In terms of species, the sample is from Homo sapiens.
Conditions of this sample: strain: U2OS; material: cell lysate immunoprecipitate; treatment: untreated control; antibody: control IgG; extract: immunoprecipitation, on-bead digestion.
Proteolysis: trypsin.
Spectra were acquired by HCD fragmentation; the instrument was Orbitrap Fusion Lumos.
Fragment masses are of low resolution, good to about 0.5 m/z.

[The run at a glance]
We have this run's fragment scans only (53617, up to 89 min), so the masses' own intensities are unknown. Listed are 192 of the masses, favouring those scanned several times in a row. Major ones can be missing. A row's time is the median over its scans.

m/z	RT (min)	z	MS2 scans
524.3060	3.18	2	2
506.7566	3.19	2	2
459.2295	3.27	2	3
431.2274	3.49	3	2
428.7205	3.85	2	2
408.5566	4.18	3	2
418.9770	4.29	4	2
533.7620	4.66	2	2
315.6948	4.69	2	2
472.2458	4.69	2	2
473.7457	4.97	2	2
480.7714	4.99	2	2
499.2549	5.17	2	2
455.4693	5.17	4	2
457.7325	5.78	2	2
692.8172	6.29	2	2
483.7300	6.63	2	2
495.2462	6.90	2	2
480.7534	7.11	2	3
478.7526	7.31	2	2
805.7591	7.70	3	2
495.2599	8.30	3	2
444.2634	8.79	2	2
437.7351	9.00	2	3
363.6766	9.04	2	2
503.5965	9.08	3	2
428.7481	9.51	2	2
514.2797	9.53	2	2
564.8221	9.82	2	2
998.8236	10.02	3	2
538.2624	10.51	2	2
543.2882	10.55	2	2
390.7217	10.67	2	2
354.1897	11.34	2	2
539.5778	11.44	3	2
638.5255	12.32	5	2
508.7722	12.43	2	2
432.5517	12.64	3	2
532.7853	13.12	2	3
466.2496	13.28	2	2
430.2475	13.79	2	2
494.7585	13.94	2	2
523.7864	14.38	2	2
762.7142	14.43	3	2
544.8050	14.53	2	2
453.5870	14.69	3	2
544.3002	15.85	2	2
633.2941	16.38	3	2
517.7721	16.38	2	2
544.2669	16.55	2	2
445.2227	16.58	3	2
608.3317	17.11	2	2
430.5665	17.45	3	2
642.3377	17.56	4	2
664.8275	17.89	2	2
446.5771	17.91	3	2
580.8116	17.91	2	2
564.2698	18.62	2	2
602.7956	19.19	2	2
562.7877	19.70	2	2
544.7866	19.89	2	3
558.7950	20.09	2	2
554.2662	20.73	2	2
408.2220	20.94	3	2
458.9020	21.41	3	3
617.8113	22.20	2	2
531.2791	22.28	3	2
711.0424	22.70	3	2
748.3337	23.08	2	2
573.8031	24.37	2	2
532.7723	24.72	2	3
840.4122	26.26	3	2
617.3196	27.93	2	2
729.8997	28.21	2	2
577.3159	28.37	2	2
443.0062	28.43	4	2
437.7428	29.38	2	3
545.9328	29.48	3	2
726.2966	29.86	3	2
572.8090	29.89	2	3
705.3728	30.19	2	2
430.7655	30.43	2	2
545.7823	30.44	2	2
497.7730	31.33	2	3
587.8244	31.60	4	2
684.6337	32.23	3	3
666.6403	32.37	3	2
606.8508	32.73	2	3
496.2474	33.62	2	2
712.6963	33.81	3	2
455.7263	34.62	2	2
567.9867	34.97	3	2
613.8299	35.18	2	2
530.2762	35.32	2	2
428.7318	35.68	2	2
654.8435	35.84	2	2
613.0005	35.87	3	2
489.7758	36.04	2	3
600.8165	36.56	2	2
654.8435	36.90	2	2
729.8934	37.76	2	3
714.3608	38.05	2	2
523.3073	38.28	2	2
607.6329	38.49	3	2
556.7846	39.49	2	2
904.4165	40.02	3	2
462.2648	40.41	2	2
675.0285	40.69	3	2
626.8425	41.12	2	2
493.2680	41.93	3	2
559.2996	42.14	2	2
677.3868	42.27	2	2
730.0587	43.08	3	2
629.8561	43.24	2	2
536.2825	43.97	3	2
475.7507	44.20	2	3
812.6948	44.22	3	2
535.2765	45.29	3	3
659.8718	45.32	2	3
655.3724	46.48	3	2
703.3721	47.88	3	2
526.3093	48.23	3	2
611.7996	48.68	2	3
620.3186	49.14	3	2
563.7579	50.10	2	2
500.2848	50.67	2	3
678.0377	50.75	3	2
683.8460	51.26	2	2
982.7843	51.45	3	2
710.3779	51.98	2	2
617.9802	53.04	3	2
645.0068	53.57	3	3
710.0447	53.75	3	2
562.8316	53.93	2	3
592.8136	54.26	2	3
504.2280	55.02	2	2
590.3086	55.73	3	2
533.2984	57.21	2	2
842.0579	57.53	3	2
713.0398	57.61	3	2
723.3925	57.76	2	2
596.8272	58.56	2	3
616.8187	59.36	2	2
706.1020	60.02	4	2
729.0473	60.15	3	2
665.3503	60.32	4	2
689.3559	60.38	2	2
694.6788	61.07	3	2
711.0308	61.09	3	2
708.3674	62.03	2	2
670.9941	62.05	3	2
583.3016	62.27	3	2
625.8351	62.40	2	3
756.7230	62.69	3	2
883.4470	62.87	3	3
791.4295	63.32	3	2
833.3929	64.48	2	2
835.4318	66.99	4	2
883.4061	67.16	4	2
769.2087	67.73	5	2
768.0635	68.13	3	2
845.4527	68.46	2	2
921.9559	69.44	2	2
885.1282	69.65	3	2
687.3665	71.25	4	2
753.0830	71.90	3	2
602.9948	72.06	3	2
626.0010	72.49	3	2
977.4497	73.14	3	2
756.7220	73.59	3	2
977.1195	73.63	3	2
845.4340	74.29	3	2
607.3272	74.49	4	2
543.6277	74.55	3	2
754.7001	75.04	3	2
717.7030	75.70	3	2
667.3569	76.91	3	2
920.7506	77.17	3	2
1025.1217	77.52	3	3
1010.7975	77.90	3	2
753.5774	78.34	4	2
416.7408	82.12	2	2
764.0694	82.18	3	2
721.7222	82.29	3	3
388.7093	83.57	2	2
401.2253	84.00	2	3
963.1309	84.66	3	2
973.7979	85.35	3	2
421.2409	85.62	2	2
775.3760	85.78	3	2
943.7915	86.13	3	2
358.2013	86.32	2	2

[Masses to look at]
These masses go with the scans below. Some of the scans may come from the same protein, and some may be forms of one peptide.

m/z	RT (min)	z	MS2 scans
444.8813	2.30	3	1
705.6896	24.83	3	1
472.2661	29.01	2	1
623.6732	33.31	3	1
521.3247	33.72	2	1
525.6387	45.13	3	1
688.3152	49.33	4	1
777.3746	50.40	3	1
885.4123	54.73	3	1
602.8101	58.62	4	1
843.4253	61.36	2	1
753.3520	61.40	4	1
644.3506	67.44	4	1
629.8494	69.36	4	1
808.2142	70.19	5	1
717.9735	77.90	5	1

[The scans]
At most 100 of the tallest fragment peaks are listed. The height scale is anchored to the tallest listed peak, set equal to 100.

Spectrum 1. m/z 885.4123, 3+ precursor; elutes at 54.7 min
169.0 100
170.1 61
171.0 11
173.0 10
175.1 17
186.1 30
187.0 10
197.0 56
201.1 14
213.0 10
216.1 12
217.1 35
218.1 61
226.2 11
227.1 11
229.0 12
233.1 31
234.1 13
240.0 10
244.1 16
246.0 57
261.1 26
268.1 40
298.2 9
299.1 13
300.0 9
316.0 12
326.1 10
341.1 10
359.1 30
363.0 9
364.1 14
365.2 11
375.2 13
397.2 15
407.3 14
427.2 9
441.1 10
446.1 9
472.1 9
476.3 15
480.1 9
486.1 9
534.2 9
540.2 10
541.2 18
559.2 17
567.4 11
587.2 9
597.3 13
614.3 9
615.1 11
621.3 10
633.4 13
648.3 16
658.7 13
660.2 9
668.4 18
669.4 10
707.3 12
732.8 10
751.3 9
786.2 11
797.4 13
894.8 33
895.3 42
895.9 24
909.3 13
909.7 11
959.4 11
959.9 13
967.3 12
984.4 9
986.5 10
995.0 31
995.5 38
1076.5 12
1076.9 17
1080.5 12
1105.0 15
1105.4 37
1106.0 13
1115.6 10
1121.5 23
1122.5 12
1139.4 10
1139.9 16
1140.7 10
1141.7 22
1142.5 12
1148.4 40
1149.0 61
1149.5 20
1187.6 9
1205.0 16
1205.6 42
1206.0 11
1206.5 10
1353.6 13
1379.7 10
Ion assignments: 175.1 is y1 +R | 587.2 is y4 +QQR | 1141.7 is y8 | 895.3 is y14²⁺ | 959.9 is y15²⁺ +E | 995.0 is y16²⁺ +A | 1076.5 is y17²⁺ +Y | 1105.4 is y18²⁺ +G | 1149.0 is y19²⁺ +S | 1205.6 is y20²⁺ +L | 246.0 is b2 +NM | 359.1 is b3 +L | 446.1 is b4 +S | 1353.6 is y10-NH3 | 341.1 is b3-H2O | 648.3 is b6-H2O | 218.1 is a2 | 1142.5 is y8 M+1
Possible identities:
* NMLSGYAEPAHINDFMFEQQRR 99%

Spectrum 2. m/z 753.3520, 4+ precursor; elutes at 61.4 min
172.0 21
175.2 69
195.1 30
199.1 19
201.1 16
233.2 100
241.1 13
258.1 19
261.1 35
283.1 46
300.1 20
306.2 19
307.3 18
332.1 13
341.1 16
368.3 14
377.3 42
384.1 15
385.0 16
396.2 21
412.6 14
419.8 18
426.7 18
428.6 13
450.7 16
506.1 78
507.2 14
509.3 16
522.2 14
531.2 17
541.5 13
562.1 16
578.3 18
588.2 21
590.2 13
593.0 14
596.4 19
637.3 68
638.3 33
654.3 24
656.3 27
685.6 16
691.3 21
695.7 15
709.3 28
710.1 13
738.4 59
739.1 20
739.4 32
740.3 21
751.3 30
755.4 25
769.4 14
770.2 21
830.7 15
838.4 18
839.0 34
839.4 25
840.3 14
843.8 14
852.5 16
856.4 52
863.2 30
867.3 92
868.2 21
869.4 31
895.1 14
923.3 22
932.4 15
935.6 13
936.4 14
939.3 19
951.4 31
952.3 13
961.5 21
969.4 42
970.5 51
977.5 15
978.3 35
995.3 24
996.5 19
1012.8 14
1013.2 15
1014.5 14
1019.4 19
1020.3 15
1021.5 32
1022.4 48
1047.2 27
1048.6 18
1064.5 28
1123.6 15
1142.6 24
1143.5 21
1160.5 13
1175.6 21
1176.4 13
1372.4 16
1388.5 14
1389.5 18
Ion assignments: 175.2 is y1 +R | 306.2 is y2 +M | 377.3 is y3 +A | 506.1 is y4 +E | 637.3 is y5 +M | 738.4 is y6 +T | 867.3 is y7 +E | 995.3 is y8 +Q | 1142.6 is y9 +F | 1388.5 is y11 +DM | 1021.5 is y17²⁺ | 261.1 is b2 +FL | 656.3 is b6 | 755.4 is b7 +V | 856.4 is b8 +T | 969.4 is b9 +I | 1123.6 is b11 +PG | 869.4 is b16²⁺ | 977.5 is y8-H2O | 838.4 is b8-H2O | 839.4 is b8-NH3 | 951.4 is b9-H2O | 1048.6 is b10-H2O | 233.2 is a2 | 507.2 is y4 M+1 | 638.3 is y5 M+1 | 840.3 is b8-NH3 M+1 | 868.2 is y7 M+1 | 952.3 is b9-H2O M+1 | 996.5 is y8 M+1 | 1143.5 is y9 M+1
Possible identities:
* FLSNGHVTIPGQQDKDMFQETMEAMR 99%

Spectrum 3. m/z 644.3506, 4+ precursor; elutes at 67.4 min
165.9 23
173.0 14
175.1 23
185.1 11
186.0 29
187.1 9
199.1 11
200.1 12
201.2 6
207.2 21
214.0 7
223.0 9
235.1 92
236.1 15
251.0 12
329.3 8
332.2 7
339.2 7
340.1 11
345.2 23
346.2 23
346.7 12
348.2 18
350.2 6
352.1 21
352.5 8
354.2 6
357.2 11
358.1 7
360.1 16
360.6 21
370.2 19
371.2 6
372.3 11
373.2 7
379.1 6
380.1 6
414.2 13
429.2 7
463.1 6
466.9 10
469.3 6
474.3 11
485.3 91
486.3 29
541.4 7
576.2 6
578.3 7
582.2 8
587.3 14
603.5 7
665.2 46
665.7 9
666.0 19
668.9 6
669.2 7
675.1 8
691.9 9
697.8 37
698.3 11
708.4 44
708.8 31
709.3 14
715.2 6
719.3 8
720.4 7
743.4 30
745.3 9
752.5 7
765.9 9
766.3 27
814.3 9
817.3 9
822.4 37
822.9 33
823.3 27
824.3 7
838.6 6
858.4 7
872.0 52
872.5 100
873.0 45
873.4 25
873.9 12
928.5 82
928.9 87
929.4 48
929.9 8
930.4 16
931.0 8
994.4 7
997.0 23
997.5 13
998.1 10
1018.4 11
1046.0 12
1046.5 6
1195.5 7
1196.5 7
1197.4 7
Ion assignments: 175.1 is y1 +R | 345.2 is y3 +GI | 173.0 is y3²⁺ | 474.3 is y4 +E | 587.3 is y5 +L | 743.4 is y7 +GV | 372.3 is y7²⁺ | 858.4 is y8 +N[+0.9840] | 1018.4 is y9 +C[+57.0215] | 708.4 is y12²⁺ +QLR | 766.3 is y13²⁺ +D | 822.4 is y14²⁺ +L | 872.0 is y15²⁺ +V | 928.9 is y16²⁺ +L | 997.0 is y17²⁺ +H | 665.2 is y17³⁺ | 1046.0 is y18²⁺ +P | 697.8 is y18³⁺ | 370.2 is b4 | 485.3 is b5 +D | 582.2 is b6 +P | 719.3 is b7 +H | 360.1 is b7²⁺ | 994.4 is b18²⁺ | 371.2 is b4 M+1 | 486.3 is b5 M+1
Possible identities:
* AGKLDPHLVLDQLRC[+57.0215]N[+0.9840]GVLEGIR 98%

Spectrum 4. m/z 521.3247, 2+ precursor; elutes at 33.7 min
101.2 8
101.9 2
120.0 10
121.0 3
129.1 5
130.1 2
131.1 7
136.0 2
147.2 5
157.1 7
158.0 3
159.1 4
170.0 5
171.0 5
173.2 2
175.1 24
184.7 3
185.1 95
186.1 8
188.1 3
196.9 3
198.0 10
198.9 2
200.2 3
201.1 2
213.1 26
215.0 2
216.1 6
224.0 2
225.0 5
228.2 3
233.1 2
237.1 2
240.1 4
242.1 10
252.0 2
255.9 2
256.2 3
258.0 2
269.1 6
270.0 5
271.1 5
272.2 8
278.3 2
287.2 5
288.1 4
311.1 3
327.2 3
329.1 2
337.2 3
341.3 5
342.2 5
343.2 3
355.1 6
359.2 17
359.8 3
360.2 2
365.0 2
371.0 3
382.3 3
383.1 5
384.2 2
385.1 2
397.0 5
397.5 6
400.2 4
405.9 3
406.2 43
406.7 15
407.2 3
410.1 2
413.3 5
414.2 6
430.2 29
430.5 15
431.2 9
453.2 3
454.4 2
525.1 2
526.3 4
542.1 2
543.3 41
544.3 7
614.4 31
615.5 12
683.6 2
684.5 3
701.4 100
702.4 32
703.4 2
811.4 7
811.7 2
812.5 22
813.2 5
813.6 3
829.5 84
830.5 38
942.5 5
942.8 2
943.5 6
Ion assignments: 175.1 is y1 +R | 288.1 is y2 +I | 359.2 is y3 +A | 430.2 is y4 +A | 543.3 is y5 +L | 614.4 is y6 +A | 701.4 is y7 +S | 829.5 is y8 +Q | 942.5 is y9 +L | 213.1 is b2 +VL | 157.1 is y1-H2O | 271.1 is y2-NH3 | 413.3 is y4-NH3 | 526.3 is y5-NH3 | 812.5 is y8-NH3 | 406.2 is y8-H2O²⁺ | 410.1 is b4-H2O | 185.1 is a2 | 400.2 is a4 | 544.3 is y5 M+1 | 615.5 is y6 M+1 | 702.4 is y7 M+1 | 830.5 is y8 M+1
Possible identities:
* VLQSALAAIR 99%

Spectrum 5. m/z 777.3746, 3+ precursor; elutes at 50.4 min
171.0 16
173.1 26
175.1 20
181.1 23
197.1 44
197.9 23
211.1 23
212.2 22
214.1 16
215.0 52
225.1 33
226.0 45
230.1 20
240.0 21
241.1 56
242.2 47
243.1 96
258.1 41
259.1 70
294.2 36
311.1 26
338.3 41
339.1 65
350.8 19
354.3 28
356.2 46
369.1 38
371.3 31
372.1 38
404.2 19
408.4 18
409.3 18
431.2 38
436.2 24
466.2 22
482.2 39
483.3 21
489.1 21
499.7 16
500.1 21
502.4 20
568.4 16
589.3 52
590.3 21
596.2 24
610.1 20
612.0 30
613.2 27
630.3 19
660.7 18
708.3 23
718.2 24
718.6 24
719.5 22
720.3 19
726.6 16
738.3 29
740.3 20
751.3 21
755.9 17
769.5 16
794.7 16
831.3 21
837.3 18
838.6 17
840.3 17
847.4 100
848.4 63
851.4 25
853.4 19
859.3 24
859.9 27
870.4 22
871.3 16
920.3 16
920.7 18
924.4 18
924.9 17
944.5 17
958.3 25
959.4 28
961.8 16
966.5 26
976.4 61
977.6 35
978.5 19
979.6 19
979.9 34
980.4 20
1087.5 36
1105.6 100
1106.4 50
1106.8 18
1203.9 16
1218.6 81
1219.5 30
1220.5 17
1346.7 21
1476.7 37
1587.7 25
Ion assignments: 431.2 is y3 +RQK | 502.4 is y4 +A | 589.3 is y5 +S | 718.2 is y6 +E | 847.4 is y7 +E | 976.4 is y8 +E | 1105.6 is y9 +E | 369.1 is y9³⁺ | 1218.6 is y10 +L | 610.1 is y10²⁺ | 1346.7 is y11 +Q | 738.3 is y12²⁺ +E | 859.9 is y14²⁺ +LE | 243.1 is b2 +QN | 356.2 is b3 +I | 959.4 is y8-NH3 | 1587.7 is y13-NH3 | 225.1 is b2-H2O | 339.1 is b3-NH3 | 466.2 is b4-H2O | 596.2 is b5-NH3 | 966.5 is b8-H2O | 215.0 is a2 | 590.3 is y5 M+1 | 848.4 is y7 M+1 | 977.6 is y8 M+1 | 1106.4 is y9 M+1 | 1219.5 is y10 M+1
Possible identities:
* QNIQELEEQLEEEESARQK 99%

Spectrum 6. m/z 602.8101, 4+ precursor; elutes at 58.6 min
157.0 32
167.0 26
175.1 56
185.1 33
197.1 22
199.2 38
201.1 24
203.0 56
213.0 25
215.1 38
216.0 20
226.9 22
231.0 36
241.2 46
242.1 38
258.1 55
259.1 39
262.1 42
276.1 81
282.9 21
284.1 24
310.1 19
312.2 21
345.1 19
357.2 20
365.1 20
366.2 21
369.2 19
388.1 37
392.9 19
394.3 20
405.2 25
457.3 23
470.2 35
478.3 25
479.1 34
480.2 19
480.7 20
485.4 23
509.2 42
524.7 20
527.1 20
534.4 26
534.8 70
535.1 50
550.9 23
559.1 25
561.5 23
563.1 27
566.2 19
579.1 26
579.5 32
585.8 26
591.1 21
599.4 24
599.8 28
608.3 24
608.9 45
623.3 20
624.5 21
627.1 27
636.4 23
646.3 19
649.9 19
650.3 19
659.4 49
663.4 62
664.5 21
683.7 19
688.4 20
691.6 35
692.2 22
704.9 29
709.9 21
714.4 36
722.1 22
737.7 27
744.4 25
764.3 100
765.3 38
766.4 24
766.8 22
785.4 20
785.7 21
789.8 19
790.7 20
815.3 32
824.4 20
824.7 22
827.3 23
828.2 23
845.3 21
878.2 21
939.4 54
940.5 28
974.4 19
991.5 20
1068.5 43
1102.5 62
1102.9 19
Ion assignments: 276.1 is y2 +EK | 405.2 is y3 +E | 663.4 is y5 +EE | 764.3 is y6 +T | 991.5 is y8 +NL | 827.3 is y14²⁺ | 939.4 is b8 | 470.2 is b8²⁺ | 1068.5 is b9 +E | 534.8 is b9²⁺ | 608.3 is b10²⁺ +F | 766.8 is b13²⁺ +TTN | 974.4 is y8-NH3 | 649.9 is b11-H2O²⁺ | 599.4 is b10-H2O²⁺ or b5 | 664.5 is y5 M+1 | 765.3 is y6 M+1 | 940.5 is b8 M+1
Possible identities:
* KLLEDRIAEFTTNLTEEEEK 99%

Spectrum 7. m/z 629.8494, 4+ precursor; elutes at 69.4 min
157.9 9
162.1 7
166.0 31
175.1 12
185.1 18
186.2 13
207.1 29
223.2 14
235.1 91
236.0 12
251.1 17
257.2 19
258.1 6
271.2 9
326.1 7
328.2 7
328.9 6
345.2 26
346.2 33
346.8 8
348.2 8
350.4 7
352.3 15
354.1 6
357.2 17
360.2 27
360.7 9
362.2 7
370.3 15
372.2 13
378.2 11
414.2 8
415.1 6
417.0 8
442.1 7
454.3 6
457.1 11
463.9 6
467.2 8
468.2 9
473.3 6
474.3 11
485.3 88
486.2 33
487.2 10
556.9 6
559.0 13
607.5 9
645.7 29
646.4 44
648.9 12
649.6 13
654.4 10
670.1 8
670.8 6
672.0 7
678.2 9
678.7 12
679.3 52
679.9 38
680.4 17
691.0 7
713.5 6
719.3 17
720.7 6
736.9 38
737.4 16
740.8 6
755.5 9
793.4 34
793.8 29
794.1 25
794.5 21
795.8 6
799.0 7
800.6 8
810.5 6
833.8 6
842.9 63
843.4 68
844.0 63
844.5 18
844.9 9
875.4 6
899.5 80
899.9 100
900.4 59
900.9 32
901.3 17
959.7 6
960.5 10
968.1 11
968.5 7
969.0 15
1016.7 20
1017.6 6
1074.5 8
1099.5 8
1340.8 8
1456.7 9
Compared with scan 3, the neutral mass is about 58.00 Da lighter. The peaks in common include scan 3's b4, b5, b7, b7²⁺, y1, y3 and y4. Shifted by that mass, divided by the ion's charge: scan 3's y9 to 960.5, y12²⁺ to 679.3, y13²⁺ to 736.9, y14²⁺ to 793.4, y15²⁺ to 843.4.
Ion assignments: 175.1 is y1 +R | 345.2 is y3 +GI | 474.3 is y4 +E | 960.5 is y9 | 559.0 is y10²⁺ +R | 679.3 is y12²⁺ +QL | 736.9 is y13²⁺ +D | 793.4 is y14²⁺ +L | 843.4 is y15²⁺ +V | 899.9 is y16²⁺ +L | 968.1 is y17²⁺ +H | 1016.7 is y18²⁺ +P | 678.2 is y18³⁺ | 1074.5 is y19²⁺ +D | 257.2 is b3 +AGK | 370.3 is b4 +L | 485.3 is b5 +D | 719.3 is b7 +PH | 360.2 is b7²⁺ | 417.0 is b8²⁺ +L | 271.2 is y2-NH3 | 328.2 is y3-NH3 | 1099.5 is y10-NH3 | 1340.8 is y12-NH3 | 352.3 is b4-H2O | 467.2 is b5-H2O | 468.2 is b5-NH3 | 486.2 is b5 M+1
Possible identities:
* AGKLDPHLVLDQLRCNGVLEGIR 99%

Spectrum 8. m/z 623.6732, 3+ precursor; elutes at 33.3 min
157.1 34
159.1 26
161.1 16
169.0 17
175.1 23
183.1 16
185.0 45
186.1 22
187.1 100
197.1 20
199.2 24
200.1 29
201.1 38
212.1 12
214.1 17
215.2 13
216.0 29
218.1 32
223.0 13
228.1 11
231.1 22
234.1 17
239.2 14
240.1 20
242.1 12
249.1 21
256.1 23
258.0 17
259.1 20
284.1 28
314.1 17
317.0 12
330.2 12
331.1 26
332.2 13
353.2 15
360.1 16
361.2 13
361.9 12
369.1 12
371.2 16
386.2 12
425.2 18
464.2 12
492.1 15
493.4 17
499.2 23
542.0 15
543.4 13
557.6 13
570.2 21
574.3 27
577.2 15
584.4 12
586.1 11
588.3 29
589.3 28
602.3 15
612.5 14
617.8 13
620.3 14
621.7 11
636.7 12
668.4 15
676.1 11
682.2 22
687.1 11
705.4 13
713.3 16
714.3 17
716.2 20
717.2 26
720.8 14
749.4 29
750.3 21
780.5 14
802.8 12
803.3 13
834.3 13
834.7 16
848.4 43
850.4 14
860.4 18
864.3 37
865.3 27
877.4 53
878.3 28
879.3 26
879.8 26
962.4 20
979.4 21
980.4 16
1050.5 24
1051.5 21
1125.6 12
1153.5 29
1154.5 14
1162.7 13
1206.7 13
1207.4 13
Ion assignments: 218.1 is y2 +AK | 331.1 is y3 +L | 588.3 is y5 +EQ | 492.1 is b4 | 749.4 is b7 +TVG | 877.4 is b8 +Q | 1153.5 is b10 +LY | 200.1 is y2-H2O | 201.1 is y2-NH3 | 161.1 is a2 | 878.3 is b8 M+1 | 1154.5 is b10 M+1
Possible identities:
* GMFRTVGQLYKEQLAK 99%

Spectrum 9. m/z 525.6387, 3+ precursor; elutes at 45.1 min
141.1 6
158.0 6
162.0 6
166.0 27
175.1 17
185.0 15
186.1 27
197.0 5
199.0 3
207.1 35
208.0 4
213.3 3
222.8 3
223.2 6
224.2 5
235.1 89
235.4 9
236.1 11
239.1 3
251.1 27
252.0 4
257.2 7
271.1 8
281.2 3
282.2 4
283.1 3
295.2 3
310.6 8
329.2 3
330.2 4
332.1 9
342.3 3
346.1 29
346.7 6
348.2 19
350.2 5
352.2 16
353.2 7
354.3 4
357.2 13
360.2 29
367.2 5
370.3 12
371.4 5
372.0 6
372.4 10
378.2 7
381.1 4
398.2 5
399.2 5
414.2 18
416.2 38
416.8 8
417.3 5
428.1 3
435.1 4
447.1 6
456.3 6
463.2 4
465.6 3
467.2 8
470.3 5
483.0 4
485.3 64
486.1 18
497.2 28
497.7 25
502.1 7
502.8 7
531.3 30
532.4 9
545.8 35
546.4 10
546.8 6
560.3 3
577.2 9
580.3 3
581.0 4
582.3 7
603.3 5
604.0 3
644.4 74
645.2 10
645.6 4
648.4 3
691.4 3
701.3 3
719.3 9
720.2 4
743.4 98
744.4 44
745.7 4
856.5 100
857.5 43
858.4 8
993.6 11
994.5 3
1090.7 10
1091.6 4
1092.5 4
Relative to scan 7, the neutral mass is about 941.47 Da lighter. Shared peaks include scan 7's b3, b4, b5, b7, b7²⁺, b8²⁺ and y1. Shifted by that mass, divided by the ion's charge: scan 7's y15²⁺ to 372.4 (y6²⁺ here), y17²⁺ to 497.2 (y8²⁺ here), y18²⁺ to 545.8 (y9²⁺ here), y19²⁺ to 603.3 (y10²⁺ here).
Ion assignments: 175.1 is y1 +R | 416.2 is y3 +QL | 531.3 is y4 +D | 644.4 is y5 +L | 743.4 is y6 +V | 372.4 is y6²⁺ | 856.5 is y7 +L | 993.6 is y8 +H | 497.2 is y8²⁺ | 332.1 is y8³⁺ | 1090.7 is y9 +P | 545.8 is y9²⁺ | 603.3 is y10²⁺ +D | 257.2 is b3 +AGK | 370.3 is b4 +L | 186.1 is b4²⁺ | 485.3 is b5 +D | 582.3 is b6 +P | 719.3 is b7 +H | 360.2 is b7²⁺ | 416.8 is b8²⁺ +L | 580.3 is b11²⁺ +VLD | 271.1 is y2-NH3 | 398.2 is y3-H2O | 467.2 is b5-H2O | 352.2 is b4-H2O or b7-NH3²⁺ | 486.1 is b5 M+1 | 532.4 is y4 M+1 | 720.2 is b7 M+1 | 744.4 is y6 M+1 | 857.5 is y7 M+1 | 994.5 is y8 M+1 | 1091.6 is y9 M+1
Possible identities:
* AGKLDPHLVLDQLR 99%

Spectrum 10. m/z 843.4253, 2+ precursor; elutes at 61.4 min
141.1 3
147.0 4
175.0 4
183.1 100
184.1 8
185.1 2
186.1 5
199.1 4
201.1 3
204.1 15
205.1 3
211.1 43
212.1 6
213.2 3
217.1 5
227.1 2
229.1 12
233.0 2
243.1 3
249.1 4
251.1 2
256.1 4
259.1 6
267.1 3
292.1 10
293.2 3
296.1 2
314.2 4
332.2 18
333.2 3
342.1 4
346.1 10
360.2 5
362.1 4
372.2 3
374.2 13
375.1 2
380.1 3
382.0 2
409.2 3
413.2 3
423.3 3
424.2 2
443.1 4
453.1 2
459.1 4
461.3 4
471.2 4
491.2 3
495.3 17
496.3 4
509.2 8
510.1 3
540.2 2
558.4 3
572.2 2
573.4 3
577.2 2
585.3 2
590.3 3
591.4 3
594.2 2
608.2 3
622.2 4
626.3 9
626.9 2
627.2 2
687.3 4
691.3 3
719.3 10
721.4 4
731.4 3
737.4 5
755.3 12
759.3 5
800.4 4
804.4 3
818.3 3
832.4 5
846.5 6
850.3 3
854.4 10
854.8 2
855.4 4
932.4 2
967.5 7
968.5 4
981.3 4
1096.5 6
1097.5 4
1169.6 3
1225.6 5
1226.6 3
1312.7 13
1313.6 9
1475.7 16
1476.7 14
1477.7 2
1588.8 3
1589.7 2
Ion assignments: 147.0 is y1 +K | 204.1 is y2 +G | 332.2 is y3 +K | 495.3 is y4 +Y | 626.3 is y5 +M | 755.3 is y6 +E | 854.4 is y7 +V | 967.5 is y8 +I | 1096.5 is y9 +E | 1225.6 is y10 +E | 1312.7 is y11 +S | 1475.7 is y12 +Y | 1588.8 is y13 +I | 211.1 is b2 +PI | 374.2 is b3 +Y | 461.3 is b4 +S | 590.3 is b5 +E | 719.3 is b6 +E | 832.4 is b7 +I | 186.1 is y2-H2O | 314.2 is y3-H2O | 737.4 is y6-H2O | 443.1 is b4-H2O | 572.2 is b5-H2O | 183.1 is a2 | 346.1 is a3 | 691.3 is a6 | 804.4 is a7 | 375.1 is b3 M+1 | 496.3 is y4 M+1 | 968.5 is y8 M+1 | 1097.5 is y9 M+1 | 1226.6 is y10 M+1 | 1313.6 is y11 M+1 | 1476.7 is y12 M+1 | 1589.7 is y13 M+1
Possible identities:
* PIYSEEIVEMYKGK 99%

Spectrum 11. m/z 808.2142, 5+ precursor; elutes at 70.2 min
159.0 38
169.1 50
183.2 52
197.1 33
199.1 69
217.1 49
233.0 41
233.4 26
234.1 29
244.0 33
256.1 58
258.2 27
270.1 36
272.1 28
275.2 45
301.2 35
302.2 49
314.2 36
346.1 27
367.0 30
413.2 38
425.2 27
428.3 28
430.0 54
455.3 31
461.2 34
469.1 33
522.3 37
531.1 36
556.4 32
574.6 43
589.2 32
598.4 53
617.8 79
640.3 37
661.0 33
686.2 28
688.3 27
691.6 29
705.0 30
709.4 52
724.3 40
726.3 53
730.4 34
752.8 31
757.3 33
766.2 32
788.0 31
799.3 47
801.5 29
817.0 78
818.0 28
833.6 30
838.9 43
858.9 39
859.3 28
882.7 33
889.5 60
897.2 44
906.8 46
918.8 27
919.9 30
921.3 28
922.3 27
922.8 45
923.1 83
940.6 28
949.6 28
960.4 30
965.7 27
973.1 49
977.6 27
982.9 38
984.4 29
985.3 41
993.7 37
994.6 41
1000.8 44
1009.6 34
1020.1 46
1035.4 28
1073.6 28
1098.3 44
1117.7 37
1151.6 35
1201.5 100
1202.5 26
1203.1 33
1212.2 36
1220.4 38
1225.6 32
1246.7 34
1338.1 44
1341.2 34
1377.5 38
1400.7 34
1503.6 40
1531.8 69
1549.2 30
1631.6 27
Ion assignments: 275.2 is y2 +KK | 726.3 is y6 | 428.3 is y7²⁺ +E | 1631.6 is y14 | 1000.8 is y18²⁺ | 1151.6 is y20²⁺ +WD | 801.5 is y21³⁺ +T | 940.6 is y25³⁺ | 1203.1 is b23²⁺ | 258.2 is y2-NH3 | 199.1 is a2 | 256.1 is a3 | 598.4 is y5 or b6 | 1201.5 is y21²⁺ or b12-NH3 | 159.0 is immonium W
Possible identities:
* ILGQEGDASYLASEISTWDGVIVTPSEKAYEKPPEKK picked at isotope +1 60%

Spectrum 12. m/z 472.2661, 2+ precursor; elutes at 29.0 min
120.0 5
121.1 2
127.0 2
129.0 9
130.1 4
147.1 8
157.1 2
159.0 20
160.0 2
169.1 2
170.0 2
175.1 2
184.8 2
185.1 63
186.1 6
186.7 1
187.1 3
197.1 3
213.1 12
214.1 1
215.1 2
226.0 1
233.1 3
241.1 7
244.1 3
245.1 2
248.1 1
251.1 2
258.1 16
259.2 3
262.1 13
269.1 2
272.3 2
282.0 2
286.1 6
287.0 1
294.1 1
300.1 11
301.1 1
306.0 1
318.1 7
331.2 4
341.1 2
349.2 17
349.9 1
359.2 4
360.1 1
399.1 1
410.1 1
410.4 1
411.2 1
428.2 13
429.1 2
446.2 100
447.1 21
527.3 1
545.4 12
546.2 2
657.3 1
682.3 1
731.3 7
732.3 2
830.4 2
Ion assignments: 147.1 is y1 +K | 262.1 is y2 +D | 349.2 is y3 +S | 446.2 is y4 +P | 545.4 is y5 +V | 731.3 is y6 +W | 213.1 is b2 +LV | 129.0 is y1-H2O | 244.1 is y2-H2O | 331.2 is y3-H2O | 428.2 is y4-H2O | 185.1 is a2 | 159.0 is immonium W | 447.1 is y4 M+1 | 546.2 is y5 M+1 | 732.3 is y6 M+1
Possible identities:
* LVWVPSDK 99%

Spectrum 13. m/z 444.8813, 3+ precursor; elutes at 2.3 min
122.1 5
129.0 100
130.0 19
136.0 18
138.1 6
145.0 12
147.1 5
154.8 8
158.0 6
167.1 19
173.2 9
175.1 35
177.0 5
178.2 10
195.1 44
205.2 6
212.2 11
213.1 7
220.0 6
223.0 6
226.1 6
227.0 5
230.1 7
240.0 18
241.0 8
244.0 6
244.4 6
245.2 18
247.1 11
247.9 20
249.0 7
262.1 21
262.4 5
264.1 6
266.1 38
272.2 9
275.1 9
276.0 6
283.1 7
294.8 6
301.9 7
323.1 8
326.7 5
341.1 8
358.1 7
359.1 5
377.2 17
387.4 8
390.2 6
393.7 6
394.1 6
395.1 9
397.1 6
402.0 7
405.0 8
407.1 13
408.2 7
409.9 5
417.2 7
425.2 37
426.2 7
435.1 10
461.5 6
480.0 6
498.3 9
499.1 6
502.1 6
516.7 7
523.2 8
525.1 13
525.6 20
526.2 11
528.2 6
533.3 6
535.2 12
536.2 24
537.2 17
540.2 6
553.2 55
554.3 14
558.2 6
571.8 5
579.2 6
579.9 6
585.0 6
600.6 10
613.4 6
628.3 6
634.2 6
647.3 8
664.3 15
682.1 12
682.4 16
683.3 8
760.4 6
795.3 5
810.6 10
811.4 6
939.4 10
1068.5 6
Ion assignments: 175.1 is y1 +R | 425.2 is y3 +YS | 553.2 is y4 +Q | 682.4 is y5 +E | 939.4 is y7 +EK | 129.0 is b2 +AG | 266.1 is b3 +H | 394.1 is b4 +Q | 523.2 is b5 +E | 579.9 is b10²⁺ | 158.0 is y1-NH3 | 245.2 is y2-NH3 | 535.2 is y4-H2O | 664.3 is y5-H2O | 377.2 is b4-NH3 | 262.1 is y2 or b5²⁺ | 536.2 is b9²⁺ or y4-NH3 | 136.0 is immonium Y | 426.2 is y3 M+1 | 554.3 is y4 M+1 | 683.3 is y5 M+1
Possible identities:
* AGHQEKEQYSR 99%

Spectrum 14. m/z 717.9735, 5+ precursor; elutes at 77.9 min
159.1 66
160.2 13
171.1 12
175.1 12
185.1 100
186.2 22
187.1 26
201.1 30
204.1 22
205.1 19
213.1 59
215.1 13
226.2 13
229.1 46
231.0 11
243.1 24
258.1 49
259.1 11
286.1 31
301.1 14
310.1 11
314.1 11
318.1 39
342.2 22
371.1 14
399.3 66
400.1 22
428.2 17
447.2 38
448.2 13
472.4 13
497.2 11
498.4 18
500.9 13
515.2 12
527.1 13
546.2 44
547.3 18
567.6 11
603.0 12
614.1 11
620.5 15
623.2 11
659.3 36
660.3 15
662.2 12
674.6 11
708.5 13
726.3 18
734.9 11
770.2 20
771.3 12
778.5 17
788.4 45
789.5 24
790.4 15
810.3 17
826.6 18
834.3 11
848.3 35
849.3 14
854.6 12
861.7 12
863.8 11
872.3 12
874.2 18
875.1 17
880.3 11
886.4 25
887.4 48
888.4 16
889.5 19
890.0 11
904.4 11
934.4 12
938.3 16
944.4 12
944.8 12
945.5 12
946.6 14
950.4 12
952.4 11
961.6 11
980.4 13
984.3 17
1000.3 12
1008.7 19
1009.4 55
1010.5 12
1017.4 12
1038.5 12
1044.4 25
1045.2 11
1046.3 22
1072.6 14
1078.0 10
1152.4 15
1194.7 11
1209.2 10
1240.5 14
Ion assignments: 204.1 is y2 +GK | 318.1 is y3 +N | 447.2 is y4 +E | 546.2 is y5 +V | 659.3 is y6 +L | 788.4 is y7 +E | 887.4 is y8 +V | 500.9 is y9²⁺ +I | 872.3 is y16²⁺ | 213.1 is b2 +LV | 399.3 is b3 +W | 301.1 is y3-NH3 | 185.1 is a2 | 159.1 is immonium W | 400.1 is b3 M+1 | 448.2 is y4 M+1 | 547.3 is y5 M+1 | 660.3 is y6 M+1 | 789.5 is y7 M+1 | 888.4 is y8 M+1
Possible identities:
* LVWVPSDKSGFEPASLKEEVGEEAIVELVENGK picked at isotope +1 90%

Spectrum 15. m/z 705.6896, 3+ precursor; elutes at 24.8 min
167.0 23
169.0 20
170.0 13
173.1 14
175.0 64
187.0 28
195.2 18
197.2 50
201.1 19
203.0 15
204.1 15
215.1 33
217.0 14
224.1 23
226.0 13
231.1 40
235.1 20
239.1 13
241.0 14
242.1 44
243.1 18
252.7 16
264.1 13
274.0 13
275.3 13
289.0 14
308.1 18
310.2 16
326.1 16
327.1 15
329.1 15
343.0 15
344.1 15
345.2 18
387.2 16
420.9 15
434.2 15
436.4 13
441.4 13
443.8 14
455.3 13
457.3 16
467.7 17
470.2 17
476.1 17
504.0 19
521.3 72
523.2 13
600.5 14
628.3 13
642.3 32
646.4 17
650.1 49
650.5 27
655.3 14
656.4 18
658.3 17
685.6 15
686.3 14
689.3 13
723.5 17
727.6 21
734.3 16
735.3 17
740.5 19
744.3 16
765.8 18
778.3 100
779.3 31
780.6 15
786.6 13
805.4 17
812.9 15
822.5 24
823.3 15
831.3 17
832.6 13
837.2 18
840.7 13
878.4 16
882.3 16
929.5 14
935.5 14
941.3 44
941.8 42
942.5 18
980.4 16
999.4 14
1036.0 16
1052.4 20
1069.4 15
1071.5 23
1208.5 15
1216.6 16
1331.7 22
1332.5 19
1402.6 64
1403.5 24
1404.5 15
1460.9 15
Ion assignments: 175.0 is y1 +R | 434.2 is y3 +QM | 521.3 is y4 +S | 650.1 is y5 +E | 778.3 is y6 +Q | 941.3 is y7 +Y | 1069.4 is y8 +Q | 1216.6 is y9 +F | 1331.7 is y10 +D | 1402.6 is y11 +A | 765.8 is y12²⁺ +K | 822.5 is y13²⁺ +L | 242.1 is b2 +KI | 224.1 is b2-H2O | 455.3 is b4-NH3 | 779.3 is y6 M+1 | 1403.5 is y11 M+1
Possible identities:
* KITELKADFQYQESQMR 99%

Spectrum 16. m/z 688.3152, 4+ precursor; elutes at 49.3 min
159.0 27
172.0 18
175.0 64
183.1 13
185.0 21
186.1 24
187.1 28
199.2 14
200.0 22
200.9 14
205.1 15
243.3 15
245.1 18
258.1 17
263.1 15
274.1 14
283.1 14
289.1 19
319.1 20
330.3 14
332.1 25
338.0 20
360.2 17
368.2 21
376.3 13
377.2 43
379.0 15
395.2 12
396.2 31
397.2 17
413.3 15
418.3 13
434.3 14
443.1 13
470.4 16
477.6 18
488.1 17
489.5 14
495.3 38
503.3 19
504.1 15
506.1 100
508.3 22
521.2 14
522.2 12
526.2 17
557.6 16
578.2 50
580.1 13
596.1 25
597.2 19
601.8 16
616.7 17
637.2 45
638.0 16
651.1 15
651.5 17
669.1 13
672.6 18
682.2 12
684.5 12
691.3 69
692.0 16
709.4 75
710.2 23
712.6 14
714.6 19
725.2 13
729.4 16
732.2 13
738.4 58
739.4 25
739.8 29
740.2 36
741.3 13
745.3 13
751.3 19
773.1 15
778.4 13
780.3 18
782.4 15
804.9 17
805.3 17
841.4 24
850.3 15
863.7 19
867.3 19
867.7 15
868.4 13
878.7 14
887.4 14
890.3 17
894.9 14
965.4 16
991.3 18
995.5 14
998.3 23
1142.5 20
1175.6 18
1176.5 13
Compared with scan 2, the neutral mass is about 260.15 Da lighter. Recurring here: that scan's y1, y3, y4, y5, y6, y7, y8 and y9. Moved by the same mass: that scan's b6 to 396.2 (b4 here), b7 to 495.3 (b5 here), b9 to 709.4 (b7 here).
Ion assignments: 175.0 is y1 +R | 377.2 is y3 +AM | 506.1 is y4 +E | 637.2 is y5 +M | 738.4 is y6 +T | 867.3 is y7 +E | 995.5 is y8 +Q | 1142.5 is y9 +F | 396.2 is b4 | 495.3 is b5 +V | 709.4 is b7 +TI | 804.9 is b15²⁺ | 289.1 is y2-NH3 | 360.2 is y3-NH3 | 578.2 is b6-H2O | 691.3 is b7-H2O | 638.0 is y5 M+1 | 710.2 is b7 M+1
Possible identities:
* SNGHVTIPGQQDKDMFQETMEAMR 99%

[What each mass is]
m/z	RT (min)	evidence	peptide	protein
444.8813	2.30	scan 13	AGHQEKEQYSR	FAM76A
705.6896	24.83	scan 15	KITELKADFQYQESQMR	FAM76A
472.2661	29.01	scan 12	LVWVPSDK	MYH9
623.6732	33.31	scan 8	GMFRTVGQLYKEQLAK	MYH9
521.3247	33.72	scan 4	VLQSALAAIR	ILF2
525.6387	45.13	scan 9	AGKLDPHLVLDQLR	MYH9 (or a close relative)
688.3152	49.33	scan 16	SNGHVTIPGQQDKDMFQETMEAMR	MYH9
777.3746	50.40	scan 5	QNIQELEEQLEEEESARQK	MYH9
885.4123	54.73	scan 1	NMLSGYAEPAHINDFMFEQQRR	CDC40
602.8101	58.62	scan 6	KLLEDRIAEFTTNLTEEEEK	MYH9
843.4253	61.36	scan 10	PIYSEEIVEMYKGK	MYH9
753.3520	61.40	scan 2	FLSNGHVTIPGQQDKDMFQETMEAMR	MYH9
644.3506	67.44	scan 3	AGKLDPHLVLDQLRC[+57.0215]N[+0.9840]GVLEGIR	MYH9 (or a close relative)
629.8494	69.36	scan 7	AGKLDPHLVLDQLRCNGVLEGIR	MYH9 (or a close relative)
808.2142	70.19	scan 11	ILGQEGDASYLASEISTWDGVIVTPSEKAYEKPPEKK picked at isotope +1 (uncertain)	ILF2, if the peptide is right
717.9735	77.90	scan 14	LVWVPSDKSGFEPASLKEEVGEEAIVELVENGK picked at isotope +1	MYH9

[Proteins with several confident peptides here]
- Scans 2, 3, 5, 6, 7, 8, 9, 10, 12, 14 and 16: 10 peptides of Myosin-9 (MYH9, P35579). These scans cover residues 31-63, 128-141, 302-327, 641-656, 680-702, 943-961 and 995-1014 of its 1960 residues. 2 of the peptides could also come from a close relative.
- Scans 13 and 15: 2 peptides of Protein FAM76A (FAM76A, Q8TAV0). These scans cover residues 152-162 and 245-261 of its 307 residues.